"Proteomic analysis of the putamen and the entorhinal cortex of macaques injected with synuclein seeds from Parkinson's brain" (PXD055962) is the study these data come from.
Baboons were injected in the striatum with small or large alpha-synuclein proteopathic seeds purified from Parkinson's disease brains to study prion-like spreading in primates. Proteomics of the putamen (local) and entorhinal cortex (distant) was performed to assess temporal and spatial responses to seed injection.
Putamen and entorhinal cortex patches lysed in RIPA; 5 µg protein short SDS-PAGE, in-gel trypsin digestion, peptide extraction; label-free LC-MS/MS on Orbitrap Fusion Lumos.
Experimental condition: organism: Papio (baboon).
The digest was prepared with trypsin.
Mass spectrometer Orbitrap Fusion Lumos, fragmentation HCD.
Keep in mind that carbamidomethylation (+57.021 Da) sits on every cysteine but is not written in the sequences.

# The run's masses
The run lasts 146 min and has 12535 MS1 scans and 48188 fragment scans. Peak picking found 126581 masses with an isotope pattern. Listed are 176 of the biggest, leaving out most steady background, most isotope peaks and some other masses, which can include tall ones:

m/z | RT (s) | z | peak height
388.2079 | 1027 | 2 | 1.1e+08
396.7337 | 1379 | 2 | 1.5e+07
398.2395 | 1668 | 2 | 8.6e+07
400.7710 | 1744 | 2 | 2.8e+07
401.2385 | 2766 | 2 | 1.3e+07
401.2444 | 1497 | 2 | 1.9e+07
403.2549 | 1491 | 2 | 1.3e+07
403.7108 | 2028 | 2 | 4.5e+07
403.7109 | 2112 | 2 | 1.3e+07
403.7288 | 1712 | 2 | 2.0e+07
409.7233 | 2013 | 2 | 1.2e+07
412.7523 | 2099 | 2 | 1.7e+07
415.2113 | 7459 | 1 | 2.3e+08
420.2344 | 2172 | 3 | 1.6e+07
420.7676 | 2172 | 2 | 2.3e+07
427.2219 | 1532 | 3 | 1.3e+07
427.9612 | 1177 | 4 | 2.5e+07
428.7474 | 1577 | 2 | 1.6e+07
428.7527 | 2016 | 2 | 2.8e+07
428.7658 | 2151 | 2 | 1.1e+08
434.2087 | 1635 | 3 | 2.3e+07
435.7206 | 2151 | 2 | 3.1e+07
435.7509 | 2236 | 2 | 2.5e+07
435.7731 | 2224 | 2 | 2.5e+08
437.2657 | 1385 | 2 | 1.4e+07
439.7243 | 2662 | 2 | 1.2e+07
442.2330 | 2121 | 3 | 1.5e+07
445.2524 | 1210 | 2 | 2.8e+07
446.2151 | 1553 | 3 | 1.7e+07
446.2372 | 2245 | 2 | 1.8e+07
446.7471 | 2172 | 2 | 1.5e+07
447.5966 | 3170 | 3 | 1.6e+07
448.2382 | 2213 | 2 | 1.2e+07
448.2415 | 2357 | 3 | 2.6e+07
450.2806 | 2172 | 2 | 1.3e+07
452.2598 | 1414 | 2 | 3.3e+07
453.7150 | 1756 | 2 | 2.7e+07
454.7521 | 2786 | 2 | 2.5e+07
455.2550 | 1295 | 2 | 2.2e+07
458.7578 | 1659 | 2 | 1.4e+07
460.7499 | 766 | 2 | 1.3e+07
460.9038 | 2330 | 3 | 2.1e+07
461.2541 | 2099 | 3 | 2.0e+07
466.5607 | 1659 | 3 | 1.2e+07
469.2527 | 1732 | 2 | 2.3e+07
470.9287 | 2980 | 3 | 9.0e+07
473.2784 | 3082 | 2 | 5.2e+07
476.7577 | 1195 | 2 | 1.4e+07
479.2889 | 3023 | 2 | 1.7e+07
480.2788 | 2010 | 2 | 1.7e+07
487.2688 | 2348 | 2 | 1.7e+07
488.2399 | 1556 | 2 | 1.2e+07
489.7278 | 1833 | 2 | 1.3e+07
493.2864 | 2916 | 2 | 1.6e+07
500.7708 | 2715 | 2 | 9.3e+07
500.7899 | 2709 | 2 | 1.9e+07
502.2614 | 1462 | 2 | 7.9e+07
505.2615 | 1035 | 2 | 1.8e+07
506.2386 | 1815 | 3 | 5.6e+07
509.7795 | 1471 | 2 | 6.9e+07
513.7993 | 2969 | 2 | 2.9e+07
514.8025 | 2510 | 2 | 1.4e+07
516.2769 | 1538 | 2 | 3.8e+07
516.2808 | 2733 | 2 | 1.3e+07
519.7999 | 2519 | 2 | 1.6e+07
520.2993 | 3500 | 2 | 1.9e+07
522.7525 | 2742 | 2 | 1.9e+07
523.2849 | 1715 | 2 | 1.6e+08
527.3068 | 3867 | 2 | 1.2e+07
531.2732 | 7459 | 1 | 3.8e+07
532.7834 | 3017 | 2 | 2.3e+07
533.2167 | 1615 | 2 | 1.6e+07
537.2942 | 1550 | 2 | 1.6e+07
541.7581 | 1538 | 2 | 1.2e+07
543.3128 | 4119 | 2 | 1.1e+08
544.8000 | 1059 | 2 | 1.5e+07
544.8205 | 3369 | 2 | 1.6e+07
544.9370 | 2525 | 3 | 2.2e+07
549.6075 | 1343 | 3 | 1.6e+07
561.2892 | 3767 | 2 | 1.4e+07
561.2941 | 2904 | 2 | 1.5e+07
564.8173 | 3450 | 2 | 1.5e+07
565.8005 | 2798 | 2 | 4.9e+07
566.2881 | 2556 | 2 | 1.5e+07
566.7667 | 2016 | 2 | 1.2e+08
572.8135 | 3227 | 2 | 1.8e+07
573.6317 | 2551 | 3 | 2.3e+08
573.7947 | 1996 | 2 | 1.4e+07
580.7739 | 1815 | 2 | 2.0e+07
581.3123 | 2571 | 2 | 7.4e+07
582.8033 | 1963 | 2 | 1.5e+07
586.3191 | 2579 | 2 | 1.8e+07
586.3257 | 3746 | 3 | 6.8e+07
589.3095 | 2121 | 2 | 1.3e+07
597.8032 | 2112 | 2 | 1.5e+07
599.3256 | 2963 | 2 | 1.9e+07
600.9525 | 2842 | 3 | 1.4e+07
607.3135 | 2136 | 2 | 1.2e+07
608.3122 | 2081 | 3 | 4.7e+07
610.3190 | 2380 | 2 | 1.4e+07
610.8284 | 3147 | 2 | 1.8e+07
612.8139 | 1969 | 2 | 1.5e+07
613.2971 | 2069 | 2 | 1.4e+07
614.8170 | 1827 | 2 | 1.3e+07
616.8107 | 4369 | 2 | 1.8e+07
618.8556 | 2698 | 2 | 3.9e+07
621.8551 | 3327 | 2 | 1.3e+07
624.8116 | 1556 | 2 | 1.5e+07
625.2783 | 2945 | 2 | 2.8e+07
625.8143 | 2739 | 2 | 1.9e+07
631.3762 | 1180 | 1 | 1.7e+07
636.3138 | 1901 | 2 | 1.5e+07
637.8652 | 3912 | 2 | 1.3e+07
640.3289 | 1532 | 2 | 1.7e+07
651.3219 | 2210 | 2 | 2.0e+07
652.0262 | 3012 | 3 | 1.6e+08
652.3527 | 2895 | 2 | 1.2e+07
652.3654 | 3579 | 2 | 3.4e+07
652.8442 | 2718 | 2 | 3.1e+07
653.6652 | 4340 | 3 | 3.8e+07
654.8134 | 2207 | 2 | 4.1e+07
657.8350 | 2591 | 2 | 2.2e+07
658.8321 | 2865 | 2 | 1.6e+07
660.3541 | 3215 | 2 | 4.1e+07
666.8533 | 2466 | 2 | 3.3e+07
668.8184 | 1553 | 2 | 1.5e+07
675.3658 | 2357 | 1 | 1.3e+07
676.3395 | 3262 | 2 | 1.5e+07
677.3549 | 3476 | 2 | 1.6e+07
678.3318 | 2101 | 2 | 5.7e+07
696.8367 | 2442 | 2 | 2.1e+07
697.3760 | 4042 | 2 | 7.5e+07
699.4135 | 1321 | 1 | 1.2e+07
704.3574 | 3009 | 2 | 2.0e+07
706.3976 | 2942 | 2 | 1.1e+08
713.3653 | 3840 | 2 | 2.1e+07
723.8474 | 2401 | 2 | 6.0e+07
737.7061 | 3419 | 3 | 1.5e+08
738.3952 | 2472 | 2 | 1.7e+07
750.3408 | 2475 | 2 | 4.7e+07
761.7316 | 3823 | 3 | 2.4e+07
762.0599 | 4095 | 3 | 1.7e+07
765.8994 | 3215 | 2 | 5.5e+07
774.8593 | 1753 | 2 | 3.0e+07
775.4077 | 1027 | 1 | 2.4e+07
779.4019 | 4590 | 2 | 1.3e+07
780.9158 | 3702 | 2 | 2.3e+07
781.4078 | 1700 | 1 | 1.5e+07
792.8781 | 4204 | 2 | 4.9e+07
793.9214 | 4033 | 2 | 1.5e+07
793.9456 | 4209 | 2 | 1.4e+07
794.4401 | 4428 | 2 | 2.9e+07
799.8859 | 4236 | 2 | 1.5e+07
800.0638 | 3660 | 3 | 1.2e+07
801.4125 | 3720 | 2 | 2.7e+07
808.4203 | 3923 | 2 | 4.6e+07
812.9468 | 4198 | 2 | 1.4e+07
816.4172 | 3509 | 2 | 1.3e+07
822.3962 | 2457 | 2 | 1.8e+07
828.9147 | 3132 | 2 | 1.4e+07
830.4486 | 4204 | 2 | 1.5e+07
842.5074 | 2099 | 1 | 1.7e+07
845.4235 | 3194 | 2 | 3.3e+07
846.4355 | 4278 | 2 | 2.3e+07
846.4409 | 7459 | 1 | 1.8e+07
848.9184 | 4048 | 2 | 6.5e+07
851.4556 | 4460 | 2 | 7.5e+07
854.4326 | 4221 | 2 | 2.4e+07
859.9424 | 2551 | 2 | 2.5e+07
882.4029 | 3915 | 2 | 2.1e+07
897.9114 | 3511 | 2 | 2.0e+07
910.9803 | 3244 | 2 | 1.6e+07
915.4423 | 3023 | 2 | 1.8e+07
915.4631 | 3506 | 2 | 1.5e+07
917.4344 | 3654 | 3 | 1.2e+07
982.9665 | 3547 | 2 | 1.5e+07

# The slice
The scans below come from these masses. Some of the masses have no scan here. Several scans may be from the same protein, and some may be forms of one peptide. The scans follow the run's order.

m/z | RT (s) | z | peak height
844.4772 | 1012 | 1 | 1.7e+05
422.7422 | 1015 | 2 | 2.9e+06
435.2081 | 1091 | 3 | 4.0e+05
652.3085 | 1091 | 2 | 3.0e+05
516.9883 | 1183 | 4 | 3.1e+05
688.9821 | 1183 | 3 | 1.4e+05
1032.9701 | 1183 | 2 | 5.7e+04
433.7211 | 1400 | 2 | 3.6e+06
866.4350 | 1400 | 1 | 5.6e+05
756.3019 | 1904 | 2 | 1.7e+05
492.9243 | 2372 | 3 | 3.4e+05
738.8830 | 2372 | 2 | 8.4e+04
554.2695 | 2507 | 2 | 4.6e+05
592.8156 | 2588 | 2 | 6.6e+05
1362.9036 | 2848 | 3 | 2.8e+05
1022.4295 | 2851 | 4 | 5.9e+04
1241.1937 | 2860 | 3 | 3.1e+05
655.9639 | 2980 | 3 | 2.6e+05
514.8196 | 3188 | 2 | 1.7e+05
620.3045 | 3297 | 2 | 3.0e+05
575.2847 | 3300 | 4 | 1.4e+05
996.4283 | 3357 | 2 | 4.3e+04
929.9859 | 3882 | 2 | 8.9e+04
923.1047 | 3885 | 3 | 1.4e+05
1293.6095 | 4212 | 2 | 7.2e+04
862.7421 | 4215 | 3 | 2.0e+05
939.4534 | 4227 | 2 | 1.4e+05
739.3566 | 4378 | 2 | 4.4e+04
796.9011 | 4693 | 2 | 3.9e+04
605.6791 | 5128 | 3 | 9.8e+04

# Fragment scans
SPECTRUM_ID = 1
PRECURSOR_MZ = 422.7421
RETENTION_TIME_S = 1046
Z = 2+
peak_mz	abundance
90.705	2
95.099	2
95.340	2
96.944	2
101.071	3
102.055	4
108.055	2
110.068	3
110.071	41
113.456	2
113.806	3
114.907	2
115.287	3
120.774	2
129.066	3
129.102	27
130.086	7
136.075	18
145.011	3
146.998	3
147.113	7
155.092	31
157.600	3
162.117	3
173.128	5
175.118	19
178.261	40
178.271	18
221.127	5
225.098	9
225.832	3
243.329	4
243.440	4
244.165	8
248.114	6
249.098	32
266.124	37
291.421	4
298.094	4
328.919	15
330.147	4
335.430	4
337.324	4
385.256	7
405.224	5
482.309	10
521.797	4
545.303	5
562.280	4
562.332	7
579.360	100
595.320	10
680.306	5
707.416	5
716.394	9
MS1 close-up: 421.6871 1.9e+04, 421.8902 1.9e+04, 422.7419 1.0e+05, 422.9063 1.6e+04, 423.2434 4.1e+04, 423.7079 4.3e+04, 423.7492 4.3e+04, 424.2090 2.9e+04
Fragment annotation: 101.071 -> Q immonium, 110.071 -> H immonium, 175.118 -> y1, 248.114 -> b2-18, 249.098 -> b2-17, 266.124 -> b2, 385.256 -> y3, 482.309 -> y4, 562.332 -> y5-17, 579.360 -> y5, 707.416 -> y6
First choice: HQPPPIR [almost certain, 99%]

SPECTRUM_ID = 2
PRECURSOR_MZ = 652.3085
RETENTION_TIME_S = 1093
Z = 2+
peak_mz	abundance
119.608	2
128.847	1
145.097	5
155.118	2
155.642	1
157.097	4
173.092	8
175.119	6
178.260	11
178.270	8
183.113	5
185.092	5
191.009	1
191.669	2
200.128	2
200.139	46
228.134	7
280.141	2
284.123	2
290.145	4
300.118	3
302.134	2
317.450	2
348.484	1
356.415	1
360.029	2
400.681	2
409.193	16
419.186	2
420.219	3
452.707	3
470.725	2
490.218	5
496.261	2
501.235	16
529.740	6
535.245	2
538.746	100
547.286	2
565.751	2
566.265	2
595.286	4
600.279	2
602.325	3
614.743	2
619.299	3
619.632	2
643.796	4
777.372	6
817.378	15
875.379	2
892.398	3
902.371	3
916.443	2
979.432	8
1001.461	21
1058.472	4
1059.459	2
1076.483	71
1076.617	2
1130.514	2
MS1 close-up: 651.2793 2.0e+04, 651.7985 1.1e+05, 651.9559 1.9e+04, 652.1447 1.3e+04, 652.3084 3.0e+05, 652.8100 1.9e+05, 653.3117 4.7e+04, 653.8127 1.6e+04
Fragment annotation: 157.097 -> int PS-28, 175.119 -> y1, 185.092 -> int PS, 200.139 -> a2, 228.134 -> b2, 290.145 -> y2, 300.118 -> int PSD, 419.186 -> y3, 490.218 -> y8(2+), 529.740 -> y9-18(2+), 538.746 -> y9(2+), 547.286 -> y4, 595.286 -> y10(2+), 643.796 -> precursor-17(2+), 777.372 -> y6, 875.379 -> y7-17, 892.398 -> y7, 979.432 -> y8, 1058.472 -> y9-18, 1059.459 -> y9-17, 1076.483 -> y9
First choice: NLPSDTEKEDR [almost certain, 99%]

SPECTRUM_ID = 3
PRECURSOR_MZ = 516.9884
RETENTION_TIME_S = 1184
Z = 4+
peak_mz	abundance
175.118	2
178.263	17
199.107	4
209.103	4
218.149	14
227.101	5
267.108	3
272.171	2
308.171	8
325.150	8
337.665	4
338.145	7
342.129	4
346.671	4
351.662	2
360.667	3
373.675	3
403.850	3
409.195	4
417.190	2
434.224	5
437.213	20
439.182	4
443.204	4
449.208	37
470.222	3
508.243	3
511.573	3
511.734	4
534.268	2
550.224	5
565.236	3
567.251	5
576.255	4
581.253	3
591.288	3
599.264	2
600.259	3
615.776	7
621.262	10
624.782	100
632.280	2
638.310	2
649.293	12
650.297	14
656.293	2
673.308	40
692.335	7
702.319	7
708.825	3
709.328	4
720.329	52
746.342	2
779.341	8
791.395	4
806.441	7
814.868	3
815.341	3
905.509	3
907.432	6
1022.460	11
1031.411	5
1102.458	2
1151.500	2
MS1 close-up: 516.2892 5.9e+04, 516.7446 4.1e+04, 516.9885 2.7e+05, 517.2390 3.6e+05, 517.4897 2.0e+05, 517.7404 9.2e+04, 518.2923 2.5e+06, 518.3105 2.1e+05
Fragment annotation: 199.107 -> int EP-28, 209.103 -> y4-17(2+), 218.149 -> y2, 227.101 -> int EP, 267.108 -> int HE, 308.171 -> b3, 325.150 -> b6(2+), 338.145 -> int AHE, 342.129 -> int EPD, 351.662 -> b7-18(2+), 360.667 -> b7(2+), 409.195 -> b8(2+), 434.224 -> y4, 437.213 -> b4, 439.182 -> int PPED, 449.208 -> y12(3+), 470.222 -> int PEDK, 511.734 -> y9(2+), 534.268 -> b5, 567.251 -> y10-18(2+), 576.255 -> y10(2+), 599.264 -> int PEDKE, 615.776 -> y11-18(2+), 624.782 -> y11(2+), 632.280 -> y17(3+), 649.293 -> b6, 650.297 -> y6, 673.308 -> y12(2+), 692.335 -> a7, 702.319 -> b7-18, 708.825 -> y13(2+), 709.328 -> y13(2+) isotope, 720.329 -> b7, 779.341 -> y7, 814.868 -> y15(2+), 907.432 -> y8, 1022.460 -> y9, 1151.500 -> y10
First choice: VAHEPDAPPEDKESESEAK [almost certain, 99%]

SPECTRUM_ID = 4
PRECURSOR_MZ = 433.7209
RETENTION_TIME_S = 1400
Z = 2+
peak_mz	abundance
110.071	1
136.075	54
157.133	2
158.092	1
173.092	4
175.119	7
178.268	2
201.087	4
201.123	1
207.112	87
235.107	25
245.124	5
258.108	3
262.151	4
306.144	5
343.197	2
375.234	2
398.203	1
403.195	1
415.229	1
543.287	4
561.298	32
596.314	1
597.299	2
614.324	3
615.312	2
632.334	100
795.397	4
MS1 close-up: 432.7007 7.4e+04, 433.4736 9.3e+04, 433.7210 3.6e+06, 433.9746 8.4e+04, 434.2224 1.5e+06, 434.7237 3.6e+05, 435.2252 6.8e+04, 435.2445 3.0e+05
Fragment annotation: 136.075 -> Y immonium, 158.092 -> y1-17, 173.092 -> int AE-28, 175.119 -> y1, 201.087 -> int AE, 201.123 -> int IS, 207.112 -> a2, 235.107 -> b2, 245.124 -> y2-17, 258.108 -> int AEG, 262.151 -> y2, 306.144 -> b3, 375.234 -> y3, 398.203 -> y7(2+), 415.229 -> y4-17, 543.287 -> y5-18, 561.298 -> y5, 614.324 -> y6-18, 615.312 -> y6-17, 632.334 -> y6, 795.397 -> y7
First choice: AYAEGISR [almost certain, 99%]

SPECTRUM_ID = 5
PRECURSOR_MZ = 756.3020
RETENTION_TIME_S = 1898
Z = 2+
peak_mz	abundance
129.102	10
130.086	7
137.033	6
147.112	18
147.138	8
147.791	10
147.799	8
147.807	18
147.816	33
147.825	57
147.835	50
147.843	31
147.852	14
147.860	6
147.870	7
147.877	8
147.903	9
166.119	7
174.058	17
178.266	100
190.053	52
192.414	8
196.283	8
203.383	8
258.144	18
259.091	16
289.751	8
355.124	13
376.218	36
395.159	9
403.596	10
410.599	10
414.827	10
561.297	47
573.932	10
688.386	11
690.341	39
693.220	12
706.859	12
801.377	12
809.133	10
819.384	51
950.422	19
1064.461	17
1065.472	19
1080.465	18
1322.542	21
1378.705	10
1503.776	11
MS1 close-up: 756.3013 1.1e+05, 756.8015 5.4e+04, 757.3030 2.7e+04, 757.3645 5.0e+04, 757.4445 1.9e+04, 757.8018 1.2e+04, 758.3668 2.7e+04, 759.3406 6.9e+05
Fragment annotation: 129.102 -> y1-18, 130.086 -> y1-17, 147.112 -> y1, 190.053 -> b1, 258.144 -> y2-17, 376.218 -> y3, 561.297 -> y5, 690.341 -> y6, 693.220 -> b5, 801.377 -> y7-18, 819.384 -> y7, 950.422 -> y8, 1064.461 -> y9, 1065.472 -> y9 isotope, 1322.542 -> y11
First choice: [Acetyl]-M[Oxidation]EENMEEGQTQK [almost certain, 99%]

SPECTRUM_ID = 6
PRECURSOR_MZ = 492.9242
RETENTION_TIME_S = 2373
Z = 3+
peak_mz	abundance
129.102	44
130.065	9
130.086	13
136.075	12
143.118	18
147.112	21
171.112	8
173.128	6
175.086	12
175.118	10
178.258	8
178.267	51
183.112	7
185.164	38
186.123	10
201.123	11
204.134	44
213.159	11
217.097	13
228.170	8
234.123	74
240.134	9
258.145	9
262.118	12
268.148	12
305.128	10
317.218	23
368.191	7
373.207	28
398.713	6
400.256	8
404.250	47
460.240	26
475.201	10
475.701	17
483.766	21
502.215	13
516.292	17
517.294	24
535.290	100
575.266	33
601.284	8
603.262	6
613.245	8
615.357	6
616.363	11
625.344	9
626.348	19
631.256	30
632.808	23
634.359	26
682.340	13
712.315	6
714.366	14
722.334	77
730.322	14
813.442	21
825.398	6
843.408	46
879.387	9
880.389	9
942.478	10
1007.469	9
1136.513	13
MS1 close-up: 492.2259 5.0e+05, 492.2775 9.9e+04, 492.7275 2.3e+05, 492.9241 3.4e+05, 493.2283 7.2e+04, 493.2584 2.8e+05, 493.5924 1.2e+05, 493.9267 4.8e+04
Fragment annotation: 129.102 -> y1-18, 130.086 -> y1-17, 147.112 -> y1, 185.164 -> a2, 186.123 -> y2-18, 204.134 -> y2, 213.159 -> b2, 240.134 -> int SLG-18, 258.145 -> int SLG, 268.148 -> y5(2+), 317.218 -> y3, 404.250 -> y4, 502.215 -> int KEED, 535.290 -> y5, 632.808 -> y11(2+), 634.359 -> y6, 682.340 -> y12(2+), 714.366 -> b6, 825.398 -> b7-18, 843.408 -> b7, 942.478 -> b8, 1007.469 -> y9, 1136.513 -> y10
First choice: LVKEEDEVMSLGK [almost certain, 99%]
Probable co-eluting peptide: NFFDSPEK [z=2] - 262.118 -> b2, 373.207 -> y3, 460.240 -> y4, 575.266 -> y5, 722.334 -> y6

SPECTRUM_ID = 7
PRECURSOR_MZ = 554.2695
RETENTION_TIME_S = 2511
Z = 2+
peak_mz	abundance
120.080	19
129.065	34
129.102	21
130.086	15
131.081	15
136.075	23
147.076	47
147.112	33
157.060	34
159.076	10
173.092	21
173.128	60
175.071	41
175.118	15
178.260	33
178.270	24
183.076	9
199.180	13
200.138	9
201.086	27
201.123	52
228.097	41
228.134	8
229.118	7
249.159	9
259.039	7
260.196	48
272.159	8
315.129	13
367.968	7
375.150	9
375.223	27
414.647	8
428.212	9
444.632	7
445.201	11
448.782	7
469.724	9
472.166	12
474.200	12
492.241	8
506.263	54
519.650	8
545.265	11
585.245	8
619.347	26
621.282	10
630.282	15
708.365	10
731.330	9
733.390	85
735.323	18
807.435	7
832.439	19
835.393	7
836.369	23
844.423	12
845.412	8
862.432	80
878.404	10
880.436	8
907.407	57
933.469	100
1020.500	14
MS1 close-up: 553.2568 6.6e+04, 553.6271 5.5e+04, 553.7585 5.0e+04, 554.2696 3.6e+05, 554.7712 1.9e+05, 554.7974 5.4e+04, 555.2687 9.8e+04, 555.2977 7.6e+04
Fragment annotation: 129.102 -> y1-18, 130.086 -> y1-17, 131.081 -> int SA-28, 147.076 -> a2, 147.112 -> y1, 157.060 -> b2-18, 159.076 -> int SA, 173.092 -> int AE-28, 175.071 -> b2, 183.076 -> int AE-18, 200.138 -> int NI-28, 201.086 -> int AE, 201.123 -> int DL-28, 228.097 -> b3-18, 228.134 -> int NI, 229.118 -> int DL, 260.196 -> y2, 315.129 -> int AEN, 375.150 -> b4, 375.223 -> y3, 428.212 -> int AENI, 472.166 -> b5-17, 474.200 -> int NIMD, 506.263 -> y4, 545.265 -> precursor-18(2+), 585.245 -> b6-17, 619.347 -> y5, 733.390 -> y6, 844.423 -> y7-18, 845.412 -> y7-17, 862.432 -> y7, 933.469 -> y8, 1020.500 -> y9
First choice: SSAENIMDLK [almost certain, 99%]

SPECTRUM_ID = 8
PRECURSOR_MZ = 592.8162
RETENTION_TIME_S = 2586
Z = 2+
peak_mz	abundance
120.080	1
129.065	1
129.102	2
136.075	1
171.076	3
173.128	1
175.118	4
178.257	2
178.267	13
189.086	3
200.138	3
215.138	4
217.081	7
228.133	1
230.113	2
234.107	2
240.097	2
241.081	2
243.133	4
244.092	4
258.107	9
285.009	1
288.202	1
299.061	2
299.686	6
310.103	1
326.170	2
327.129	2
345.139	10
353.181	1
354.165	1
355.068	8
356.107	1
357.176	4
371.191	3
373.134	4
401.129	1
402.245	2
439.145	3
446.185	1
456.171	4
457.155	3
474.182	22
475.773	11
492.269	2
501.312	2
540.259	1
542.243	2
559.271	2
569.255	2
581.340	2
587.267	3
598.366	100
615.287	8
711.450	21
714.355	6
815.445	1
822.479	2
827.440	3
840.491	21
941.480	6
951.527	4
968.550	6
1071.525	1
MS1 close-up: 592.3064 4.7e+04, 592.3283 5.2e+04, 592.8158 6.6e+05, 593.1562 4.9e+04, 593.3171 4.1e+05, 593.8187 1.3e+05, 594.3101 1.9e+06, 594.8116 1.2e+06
Fragment annotation: 175.118 -> y1, 189.086 -> a2, 200.138 -> int NI-28, 217.081 -> b2, 228.133 -> int NI, 230.113 -> int QE-28, 240.097 -> int QE-18, 244.092 -> int DQ, 258.107 -> int QE, 288.202 -> y2, 299.686 -> y5(2+), 327.129 -> b3-18, 345.139 -> b3, 353.181 -> int QEI-18, 371.191 -> int QEI, 373.134 -> int DQE, 402.245 -> y3, 446.185 -> a4, 456.171 -> b4-18, 457.155 -> b4-17, 474.182 -> b4, 475.773 -> y8-18(2+), 501.312 -> y4, 559.271 -> a5, 569.255 -> b5-18, 581.340 -> y5-17, 587.267 -> b5, 598.366 -> y5, 711.450 -> y6, 822.479 -> y7-18, 840.491 -> y7, 951.527 -> y8-17, 968.550 -> y8
First choice: TDQEIPVNIR [almost certain, 99%]
Probable co-eluting peptide: LENLVYYNR [z=2] - 243.133 -> b2, 357.176 -> b3, 615.287 -> y4, 714.355 -> y5, 827.440 -> y6, 941.480 -> y7

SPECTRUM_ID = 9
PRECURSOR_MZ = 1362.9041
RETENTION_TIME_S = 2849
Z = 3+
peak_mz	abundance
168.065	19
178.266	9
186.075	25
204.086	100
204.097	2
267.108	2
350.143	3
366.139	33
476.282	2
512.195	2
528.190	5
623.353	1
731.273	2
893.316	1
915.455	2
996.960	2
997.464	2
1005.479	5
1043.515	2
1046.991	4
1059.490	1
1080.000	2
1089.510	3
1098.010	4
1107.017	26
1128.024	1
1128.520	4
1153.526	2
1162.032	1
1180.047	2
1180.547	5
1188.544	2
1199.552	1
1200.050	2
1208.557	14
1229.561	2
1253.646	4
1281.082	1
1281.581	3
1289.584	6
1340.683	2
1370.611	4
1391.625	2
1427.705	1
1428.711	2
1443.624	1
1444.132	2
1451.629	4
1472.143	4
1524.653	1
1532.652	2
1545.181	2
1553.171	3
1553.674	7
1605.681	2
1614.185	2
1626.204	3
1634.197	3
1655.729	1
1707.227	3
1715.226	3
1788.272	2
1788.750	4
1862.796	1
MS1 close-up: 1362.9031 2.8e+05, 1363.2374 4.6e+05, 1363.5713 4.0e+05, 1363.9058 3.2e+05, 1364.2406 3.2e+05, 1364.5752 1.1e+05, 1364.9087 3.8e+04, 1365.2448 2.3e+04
Fragment annotation: 168.065 -> HexNAc-2H2O, 186.075 -> HexNAc-H2O, 204.086 -> HexNAc, 267.108 -> b2, 366.139 -> HexHexNAc, 476.282 -> y4, 512.195 -> HexHexNAcFuc, 528.190 -> Hex2HexNAc, 623.353 -> y5, 915.455 -> y7, 1005.479 -> Y0(2+), 1043.515 -> y8, 1107.017 -> Y1(2+), 1180.047 -> Y1+Fuc(2+), 1180.547 -> Y1+Fuc(2+) isotope, 1208.557 -> Y2(2+), 1253.646 -> y10, 1281.581 -> Y2+Fuc(2+), 1289.584 -> Y3(2+), 1340.683 -> y11, 1427.705 -> y12, 1428.711 -> y12 isotope, 1451.629 -> Y5(2+)
First choice: HENTTSSPIQYEFSLTR plus an N-glycan near 2077 Da; its composition is open [highly likely, 90%]

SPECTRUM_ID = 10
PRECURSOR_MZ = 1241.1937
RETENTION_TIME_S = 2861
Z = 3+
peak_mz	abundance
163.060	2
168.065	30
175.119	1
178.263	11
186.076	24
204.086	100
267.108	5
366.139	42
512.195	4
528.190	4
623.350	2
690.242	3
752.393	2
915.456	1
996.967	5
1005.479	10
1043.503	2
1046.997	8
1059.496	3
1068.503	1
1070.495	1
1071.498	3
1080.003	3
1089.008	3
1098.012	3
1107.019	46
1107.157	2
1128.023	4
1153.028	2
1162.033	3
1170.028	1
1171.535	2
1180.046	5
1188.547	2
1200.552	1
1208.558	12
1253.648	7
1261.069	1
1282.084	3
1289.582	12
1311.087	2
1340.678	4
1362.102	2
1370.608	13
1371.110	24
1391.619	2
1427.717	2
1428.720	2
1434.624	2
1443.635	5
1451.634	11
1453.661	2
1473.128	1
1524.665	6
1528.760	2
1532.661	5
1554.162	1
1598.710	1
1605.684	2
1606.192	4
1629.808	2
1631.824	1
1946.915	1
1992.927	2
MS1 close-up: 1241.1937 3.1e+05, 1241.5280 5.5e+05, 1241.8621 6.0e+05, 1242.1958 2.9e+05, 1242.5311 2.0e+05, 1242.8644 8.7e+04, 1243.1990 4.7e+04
Fragment annotation: 168.065 -> HexNAc-2H2O, 175.119 -> y1, 186.076 -> HexNAc-H2O, 204.086 -> HexNAc, 267.108 -> b2, 366.139 -> HexHexNAc, 512.195 -> HexHexNAcFuc, 528.190 -> Hex2HexNAc, 623.350 -> y5, 752.393 -> y6, 915.456 -> y7, 1005.479 -> Y0(2+), 1107.019 -> Y1(2+), 1180.046 -> Y1+Fuc(2+), 1208.558 -> Y2(2+), 1253.648 -> y10, 1289.582 -> Y3(2+), 1340.678 -> y11, 1427.717 -> y12, 1428.720 -> y12 isotope, 1451.634 -> Y5(2+), 1528.760 -> y13, 1629.808 -> y14
First choice: HENTTSSPIQYEFSLTR carrying about 1712 Da of N-glycan of unsettled composition [highly likely, 90%]

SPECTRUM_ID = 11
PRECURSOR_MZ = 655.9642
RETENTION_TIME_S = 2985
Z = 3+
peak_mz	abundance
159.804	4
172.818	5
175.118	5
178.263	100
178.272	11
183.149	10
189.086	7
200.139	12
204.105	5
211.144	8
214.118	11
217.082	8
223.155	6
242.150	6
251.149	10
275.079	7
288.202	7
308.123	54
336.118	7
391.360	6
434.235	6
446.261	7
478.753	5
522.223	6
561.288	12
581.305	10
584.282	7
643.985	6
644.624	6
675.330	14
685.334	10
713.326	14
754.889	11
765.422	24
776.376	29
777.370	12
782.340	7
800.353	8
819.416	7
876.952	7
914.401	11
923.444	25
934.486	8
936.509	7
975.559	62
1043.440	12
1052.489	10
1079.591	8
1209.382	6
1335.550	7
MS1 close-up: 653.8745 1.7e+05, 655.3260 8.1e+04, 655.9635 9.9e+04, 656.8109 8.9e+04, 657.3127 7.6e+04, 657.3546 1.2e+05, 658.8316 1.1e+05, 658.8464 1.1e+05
Fragment annotation: 223.155 -> a2, 251.149 -> b2, 446.261 -> y4, 522.223 -> b9(2+), 561.288 -> y5, 584.282 -> b5, 675.330 -> y6, 685.334 -> a6, 713.326 -> b6, 776.376 -> y7, 782.340 -> b7-18, 800.353 -> b7, 914.401 -> b8, 923.444 -> y8, 1043.440 -> b9, 1052.489 -> y9
First choice: HIFGEESNEFTNDLGEK [almost certain, 99%]

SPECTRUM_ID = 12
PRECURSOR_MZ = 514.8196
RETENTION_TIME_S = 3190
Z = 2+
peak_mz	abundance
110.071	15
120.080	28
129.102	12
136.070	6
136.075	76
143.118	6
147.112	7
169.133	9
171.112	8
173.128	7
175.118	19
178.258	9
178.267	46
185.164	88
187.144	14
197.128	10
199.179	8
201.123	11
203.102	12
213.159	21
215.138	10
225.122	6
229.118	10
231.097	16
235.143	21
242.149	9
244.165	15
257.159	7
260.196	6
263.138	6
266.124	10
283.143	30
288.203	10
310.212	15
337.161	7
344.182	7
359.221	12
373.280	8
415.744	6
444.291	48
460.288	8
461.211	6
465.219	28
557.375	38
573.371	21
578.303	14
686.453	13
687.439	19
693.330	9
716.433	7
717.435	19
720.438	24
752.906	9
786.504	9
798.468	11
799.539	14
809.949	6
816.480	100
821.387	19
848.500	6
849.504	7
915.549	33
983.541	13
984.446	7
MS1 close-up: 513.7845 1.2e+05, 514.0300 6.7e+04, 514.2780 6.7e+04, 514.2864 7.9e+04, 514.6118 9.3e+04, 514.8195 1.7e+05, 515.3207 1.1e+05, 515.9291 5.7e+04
Fragment annotation: 129.102 -> y1-18, 147.112 -> y1, 185.164 -> a2, 213.159 -> b2, 244.165 -> y4(2+), 260.196 -> y2, 373.280 -> y3, 687.439 -> y6, 798.468 -> y7-18, 816.480 -> y7, 915.549 -> y8
First choice: IVESLNLLK [almost certain, 99%]
Probable co-eluting peptide: TEIIILATR [z=2] - 175.118 -> y1, 231.097 -> b2, 344.182 -> b3, 460.288 -> y4, 573.371 -> y5, 686.453 -> y6, 799.539 -> y7

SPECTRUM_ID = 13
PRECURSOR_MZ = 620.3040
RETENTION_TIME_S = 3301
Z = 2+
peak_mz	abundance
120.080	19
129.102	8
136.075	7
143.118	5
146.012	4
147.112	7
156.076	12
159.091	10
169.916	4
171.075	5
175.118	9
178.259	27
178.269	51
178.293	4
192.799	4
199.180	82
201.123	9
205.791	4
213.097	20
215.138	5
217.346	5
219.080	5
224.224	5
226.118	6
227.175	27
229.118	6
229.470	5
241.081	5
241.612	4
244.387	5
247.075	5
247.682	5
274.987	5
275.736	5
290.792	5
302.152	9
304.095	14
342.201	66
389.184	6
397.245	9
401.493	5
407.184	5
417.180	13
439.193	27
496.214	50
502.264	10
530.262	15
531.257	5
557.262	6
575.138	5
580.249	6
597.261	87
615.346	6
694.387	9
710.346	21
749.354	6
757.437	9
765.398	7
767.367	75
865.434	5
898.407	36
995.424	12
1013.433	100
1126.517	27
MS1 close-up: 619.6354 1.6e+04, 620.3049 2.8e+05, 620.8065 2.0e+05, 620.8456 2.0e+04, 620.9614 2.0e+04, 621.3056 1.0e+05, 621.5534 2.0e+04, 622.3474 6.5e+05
Fragment annotation: 156.076 -> y1, 199.180 -> a2, 201.123 -> int LD-28, 213.097 -> y2, 215.138 -> int IT, 219.080 -> int DM-28, 227.175 -> b2, 229.118 -> int LD, 247.075 -> int DM, 302.152 -> int MGI, 304.095 -> int DMG, 342.201 -> b3, 417.180 -> int LDMG, 439.193 -> y4, 496.214 -> y5, 530.262 -> b5, 597.261 -> y6, 710.346 -> y7, 749.354 -> y8-18, 767.367 -> y8, 898.407 -> y9, 995.424 -> y10-18, 1013.433 -> y10, 1126.517 -> y11
First choice: ILDMGITGPEGH [almost certain, 99%]

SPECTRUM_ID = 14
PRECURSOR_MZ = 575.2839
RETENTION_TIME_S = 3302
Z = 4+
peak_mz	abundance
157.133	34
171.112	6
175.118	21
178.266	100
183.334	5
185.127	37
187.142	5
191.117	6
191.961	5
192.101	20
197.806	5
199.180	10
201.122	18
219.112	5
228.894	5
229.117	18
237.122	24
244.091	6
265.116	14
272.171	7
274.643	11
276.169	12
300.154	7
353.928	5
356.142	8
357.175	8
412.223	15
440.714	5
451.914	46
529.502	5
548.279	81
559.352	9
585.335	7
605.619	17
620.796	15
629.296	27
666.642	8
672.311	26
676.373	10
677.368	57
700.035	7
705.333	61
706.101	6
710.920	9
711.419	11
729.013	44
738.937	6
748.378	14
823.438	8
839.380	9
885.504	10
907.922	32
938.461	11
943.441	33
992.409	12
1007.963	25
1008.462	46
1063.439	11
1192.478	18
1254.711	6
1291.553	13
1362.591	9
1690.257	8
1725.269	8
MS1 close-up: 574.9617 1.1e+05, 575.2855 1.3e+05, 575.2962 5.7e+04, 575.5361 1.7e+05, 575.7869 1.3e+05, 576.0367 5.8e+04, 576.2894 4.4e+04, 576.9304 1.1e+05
Fragment annotation: 157.133 -> a2, 171.112 -> int AV, 175.118 -> y1, 185.127 -> b2, 201.122 -> int VE-28, 229.117 -> int VE, 274.643 -> y4(2+), 276.169 -> int FK, 300.154 -> int AVE, 412.223 -> y6(2+), 548.279 -> y4, 605.619 -> y14(3+), 629.296 -> y15(3+), 672.311 -> y16(3+), 676.373 -> y5, 705.333 -> y17(3+), 729.013 -> y18(3+), 823.438 -> y6, 907.922 -> y14(2+), 938.461 -> y7, 943.441 -> y15(2+), 1007.963 -> y16(2+), 1008.462 -> y16(2+) isotope
First choice: IAVEAPMREEYADFKPFER [almost certain, 99%]

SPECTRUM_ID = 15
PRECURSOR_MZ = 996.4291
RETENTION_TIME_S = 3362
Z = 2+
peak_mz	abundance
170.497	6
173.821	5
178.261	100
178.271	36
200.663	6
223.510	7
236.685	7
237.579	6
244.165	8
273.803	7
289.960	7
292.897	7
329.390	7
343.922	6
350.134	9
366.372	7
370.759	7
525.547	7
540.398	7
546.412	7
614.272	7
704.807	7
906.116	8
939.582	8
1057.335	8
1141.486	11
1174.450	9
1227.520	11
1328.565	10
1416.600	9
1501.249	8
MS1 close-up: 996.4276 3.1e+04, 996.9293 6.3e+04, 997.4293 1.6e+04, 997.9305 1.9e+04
Fragment annotation: 244.165 -> y2, 350.134 -> b3, 1227.520 -> y11, 1328.565 -> y12
First choice: FSDLNSTSGDSDMYDLPK [about even, 60%]

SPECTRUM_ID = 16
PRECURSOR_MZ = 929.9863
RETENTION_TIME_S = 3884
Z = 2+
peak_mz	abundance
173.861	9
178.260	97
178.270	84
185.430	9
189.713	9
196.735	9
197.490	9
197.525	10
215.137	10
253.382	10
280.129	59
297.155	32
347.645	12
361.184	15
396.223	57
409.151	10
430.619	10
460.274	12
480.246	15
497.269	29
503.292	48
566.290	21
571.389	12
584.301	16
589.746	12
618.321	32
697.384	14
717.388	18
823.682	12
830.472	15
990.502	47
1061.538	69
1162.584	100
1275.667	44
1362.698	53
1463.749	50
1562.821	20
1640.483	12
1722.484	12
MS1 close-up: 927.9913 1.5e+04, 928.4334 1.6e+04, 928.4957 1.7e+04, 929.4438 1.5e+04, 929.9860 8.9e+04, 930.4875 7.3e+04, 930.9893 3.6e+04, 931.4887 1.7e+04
Fragment annotation: 497.269 -> b4, 566.290 -> b5-18, 584.301 -> b5, 830.472 -> y8-17, 1275.667 -> y12, 1362.698 -> y13
First choice: RWPGSEAEVPPPGPARR [about even, 40%]; or M[Oxidation]LRVTSAWASRSPQPR [less likely, 10%]

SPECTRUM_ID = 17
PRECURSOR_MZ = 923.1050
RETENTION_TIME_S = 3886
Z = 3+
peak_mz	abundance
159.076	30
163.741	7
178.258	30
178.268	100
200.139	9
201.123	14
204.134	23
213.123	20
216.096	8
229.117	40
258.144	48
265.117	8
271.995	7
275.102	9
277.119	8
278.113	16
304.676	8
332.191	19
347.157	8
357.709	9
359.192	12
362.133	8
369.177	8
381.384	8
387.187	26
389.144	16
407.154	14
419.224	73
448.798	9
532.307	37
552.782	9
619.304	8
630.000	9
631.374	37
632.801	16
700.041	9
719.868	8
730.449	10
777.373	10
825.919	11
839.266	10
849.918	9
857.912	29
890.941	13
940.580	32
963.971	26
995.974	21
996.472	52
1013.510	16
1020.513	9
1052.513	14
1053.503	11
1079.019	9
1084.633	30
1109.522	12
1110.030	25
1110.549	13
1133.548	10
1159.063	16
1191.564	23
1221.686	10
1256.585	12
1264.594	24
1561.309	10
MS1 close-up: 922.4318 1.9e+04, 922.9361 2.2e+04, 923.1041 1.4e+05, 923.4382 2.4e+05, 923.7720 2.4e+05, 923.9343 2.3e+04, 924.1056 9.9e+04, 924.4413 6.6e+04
Fragment annotation: 159.076 -> b2, 201.123 -> int IS, 204.134 -> y2, 216.096 -> int SQ, 229.117 -> int VE, 258.144 -> b3, 277.119 -> int FE, 278.113 -> int YN, 332.191 -> y3, 359.192 -> a4, 369.177 -> b4-18, 387.187 -> b4, 389.144 -> int EYN-18, 407.154 -> int EYN, 419.224 -> y4, 532.307 -> y5, 631.374 -> y6, 730.449 -> y7, 777.373 -> b7, 825.919 -> y16-64(2+), 857.912 -> y16(2+), 940.580 -> y9, 963.971 -> y18-64(2+), 995.974 -> y18(2+), 1020.513 -> y19-64(2+), 1052.513 -> y19(2+), 1084.633 -> y11, 1109.522 -> y20(2+), 1110.030 -> y20(2+) isotope, 1221.686 -> y12
First choice: SAVEYNIFEGM[Oxidation]ECHGSPLVVISQGK [almost certain, 99%]

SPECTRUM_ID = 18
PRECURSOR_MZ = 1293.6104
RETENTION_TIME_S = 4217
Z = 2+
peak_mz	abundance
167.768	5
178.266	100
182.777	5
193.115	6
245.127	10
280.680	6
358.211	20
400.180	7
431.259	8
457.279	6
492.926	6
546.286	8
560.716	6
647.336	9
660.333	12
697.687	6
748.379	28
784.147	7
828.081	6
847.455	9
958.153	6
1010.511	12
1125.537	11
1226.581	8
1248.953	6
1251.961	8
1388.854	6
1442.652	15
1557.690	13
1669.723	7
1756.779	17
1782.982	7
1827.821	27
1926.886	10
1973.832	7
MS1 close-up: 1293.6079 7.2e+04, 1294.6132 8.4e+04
Fragment annotation: 245.127 -> int PF, 358.211 -> int PFL, 400.180 -> b4, 431.259 -> y4, 457.279 -> int PFLV, 546.286 -> y5, 647.336 -> y6, 660.333 -> b6, 748.379 -> y7, 847.455 -> y8, 1010.511 -> y9, 1125.537 -> y10, 1226.581 -> y11, 1442.652 -> y13, 1557.690 -> y14, 1756.779 -> y16, 1827.821 -> y17, 1926.886 -> y18
First choice: TSNPFLVAAQDSETDYVTTDNLGK [almost certain, 99%]

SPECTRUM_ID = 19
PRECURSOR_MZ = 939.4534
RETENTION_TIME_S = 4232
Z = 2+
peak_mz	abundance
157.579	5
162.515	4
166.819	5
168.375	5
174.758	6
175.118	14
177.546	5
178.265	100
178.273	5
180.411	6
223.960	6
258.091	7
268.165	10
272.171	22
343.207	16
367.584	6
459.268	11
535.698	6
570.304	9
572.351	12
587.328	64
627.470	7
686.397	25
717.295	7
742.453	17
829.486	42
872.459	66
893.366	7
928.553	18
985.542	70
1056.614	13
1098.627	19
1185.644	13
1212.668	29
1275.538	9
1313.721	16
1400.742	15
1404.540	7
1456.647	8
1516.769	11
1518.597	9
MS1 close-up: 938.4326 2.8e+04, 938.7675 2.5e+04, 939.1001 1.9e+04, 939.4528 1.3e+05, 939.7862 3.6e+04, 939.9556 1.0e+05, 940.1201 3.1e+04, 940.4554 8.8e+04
Fragment annotation: 175.118 -> y1, 258.091 -> b3-18, 343.207 -> y3, 570.304 -> y5-17, 587.328 -> y5, 686.397 -> y6, 872.459 -> y8, 893.366 -> b9, 985.542 -> y9, 1098.627 -> y10, 1212.668 -> y11, 1313.721 -> y12, 1400.742 -> y13
First choice: GSMSDSTNILGEVPFPAR [almost certain, 99%]

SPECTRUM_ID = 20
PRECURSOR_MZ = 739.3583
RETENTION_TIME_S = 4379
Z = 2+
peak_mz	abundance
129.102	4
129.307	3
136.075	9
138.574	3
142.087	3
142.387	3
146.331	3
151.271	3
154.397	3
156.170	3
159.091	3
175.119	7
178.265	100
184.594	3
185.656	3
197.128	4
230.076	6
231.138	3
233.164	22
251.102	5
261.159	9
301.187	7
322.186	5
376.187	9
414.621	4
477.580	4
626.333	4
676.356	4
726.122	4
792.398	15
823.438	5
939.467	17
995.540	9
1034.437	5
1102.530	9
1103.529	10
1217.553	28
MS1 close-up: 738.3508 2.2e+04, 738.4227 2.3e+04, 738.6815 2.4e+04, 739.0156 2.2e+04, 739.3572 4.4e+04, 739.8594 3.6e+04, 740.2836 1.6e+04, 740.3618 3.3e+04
Fragment annotation: 136.075 -> Y immonium, 175.119 -> y1, 233.164 -> a2, 261.159 -> b2, 322.186 -> y2, 376.187 -> b3, 792.398 -> y6, 939.467 -> y7, 1102.530 -> y8, 1103.529 -> y8 isotope, 1217.553 -> y9
First choice: LFDYFNQEVFR [almost certain, 99%]

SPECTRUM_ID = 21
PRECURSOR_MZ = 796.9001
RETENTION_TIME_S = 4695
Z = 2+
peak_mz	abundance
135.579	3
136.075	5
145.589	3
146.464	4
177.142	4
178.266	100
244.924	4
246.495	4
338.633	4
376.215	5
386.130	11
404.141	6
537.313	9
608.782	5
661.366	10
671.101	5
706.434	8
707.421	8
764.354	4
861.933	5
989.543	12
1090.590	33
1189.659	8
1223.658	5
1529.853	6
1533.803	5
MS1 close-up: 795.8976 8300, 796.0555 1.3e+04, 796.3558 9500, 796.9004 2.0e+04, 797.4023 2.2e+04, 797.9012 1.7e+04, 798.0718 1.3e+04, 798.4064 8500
Fragment annotation: 386.130 -> b4-18, 404.141 -> b4, 661.366 -> y5, 989.543 -> y8, 1090.590 -> y9, 1189.659 -> y10
First choice: DSNSVTTNIMEILR [highly likely, 90%]

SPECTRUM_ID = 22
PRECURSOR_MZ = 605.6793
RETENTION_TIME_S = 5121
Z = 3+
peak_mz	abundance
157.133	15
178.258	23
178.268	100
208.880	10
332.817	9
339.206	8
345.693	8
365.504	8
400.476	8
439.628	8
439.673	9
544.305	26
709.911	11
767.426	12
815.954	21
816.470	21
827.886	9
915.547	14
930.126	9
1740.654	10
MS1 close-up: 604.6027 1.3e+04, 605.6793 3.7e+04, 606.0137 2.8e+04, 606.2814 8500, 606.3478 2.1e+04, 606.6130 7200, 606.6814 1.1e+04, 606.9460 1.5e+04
Fragment annotation: 157.133 -> a2, 544.305 -> y14(3+), 709.911 -> y12(2+), 767.426 -> y13(2+), 815.954 -> y14(2+), 816.470 -> y7, 915.547 -> y8
First choice: LAPDFDKIVESLNLLK [highly likely, 90%]

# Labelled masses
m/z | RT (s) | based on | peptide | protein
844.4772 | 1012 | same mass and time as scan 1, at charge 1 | HQPPPIR | CRMP1
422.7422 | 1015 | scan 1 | HQPPPIR | CRMP1
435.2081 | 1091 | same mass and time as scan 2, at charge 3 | NLPSDTEKEDR | RTN4
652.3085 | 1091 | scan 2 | NLPSDTEKEDR | RTN4
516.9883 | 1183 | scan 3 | VAHEPDAPPEDKESESEAK | CDS2
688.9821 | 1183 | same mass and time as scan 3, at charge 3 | VAHEPDAPPEDKESESEAK | CDS2
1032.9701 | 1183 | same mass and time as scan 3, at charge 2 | VAHEPDAPPEDKESESEAK | CDS2
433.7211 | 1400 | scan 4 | AYAEGISR | Citrate synthase (A0A2I3LP12)
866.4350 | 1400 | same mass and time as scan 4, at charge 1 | AYAEGISR | Citrate synthase (A0A2I3LP12)
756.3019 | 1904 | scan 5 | [Acetyl]-M[Oxidation]EENMEEGQTQK | GPM6A
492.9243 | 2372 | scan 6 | LVKEEDEVMSLGK | RTN4
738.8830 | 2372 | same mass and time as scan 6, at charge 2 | LVKEEDEVMSLGK | RTN4
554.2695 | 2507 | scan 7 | SSAENIMDLK | RTN4
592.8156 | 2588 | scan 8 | TDQEIPVNIR | CNDP1
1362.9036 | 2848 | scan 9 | HENTTSSPIQYEFSLTR plus an N-glycan near 2077 Da; its composition is open | THY1
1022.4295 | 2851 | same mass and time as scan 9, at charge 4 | HENTTSSPIQYEFSLTR, glycosylated (about 2077 Da of glycan, composition uncertain) | THY1
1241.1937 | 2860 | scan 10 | HENTTSSPIQYEFSLTR with an N-glycan of about 1712 Da, composition not settled | THY1
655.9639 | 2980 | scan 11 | HIFGEESNEFTNDLGEK | INPP1
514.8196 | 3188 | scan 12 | IVESLNLLK | OPA1
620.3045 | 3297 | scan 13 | ILDMGITGPEGH | CRMP1
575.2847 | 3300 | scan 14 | IAVEAPMREEYADFKPFER | RTN4
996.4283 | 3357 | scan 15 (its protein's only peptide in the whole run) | FSDLNSTSGDSDMYDLPK (uncertain) | EMD, if the peptide is right (rests on one peptide)
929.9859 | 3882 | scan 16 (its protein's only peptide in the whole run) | RWPGSEAEVPPPGPARR (only a guess) | FAM185A, if the peptide is right (rests on one peptide)
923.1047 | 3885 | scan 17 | SAVEYNIFEGM[Oxidation]ECHGSPLVVISQGK | CRMP1
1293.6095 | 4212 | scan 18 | TSNPFLVAAQDSETDYVTTDNLGK | RTN4
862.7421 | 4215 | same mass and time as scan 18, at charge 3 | TSNPFLVAAQDSETDYVTTDNLGK | RTN4
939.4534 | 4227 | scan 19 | GSMSDSTNILGEVPFPAR | MLC1
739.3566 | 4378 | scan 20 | LFDYFNQEVFR | INPP5A
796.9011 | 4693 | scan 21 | DSNSVTTNIMEILR | Fibrinogen alpha chain (A0A8I5QZH8)
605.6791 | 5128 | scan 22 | LAPDFDKIVESLNLLK | OPA1

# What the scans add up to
- Scans 1, 13 and 17: 3 peptides of Dihydropyrimidinase-related protein 1 (CRMP1, A0A2I3MUP5, Papio anubis). These scans cover residues 326-337, 541-565 and 640-646 of its 686 residues.
- Scans 2, 6, 7, 14 and 18: 5 peptides of Reticulon (RTN4, A0A096N0R3, Papio anubis). These scans cover residues 203-212, 354-366, 376-394, 516-539 and 982-992 of its 1194 residues.
- Scans 12 and 22: 2 peptides of Dynamin-like GTPase OPA1, mitochondrial (OPA1, A0A096N7T0, Papio anubis). These scans cover residues 165-180 of its 997 residues.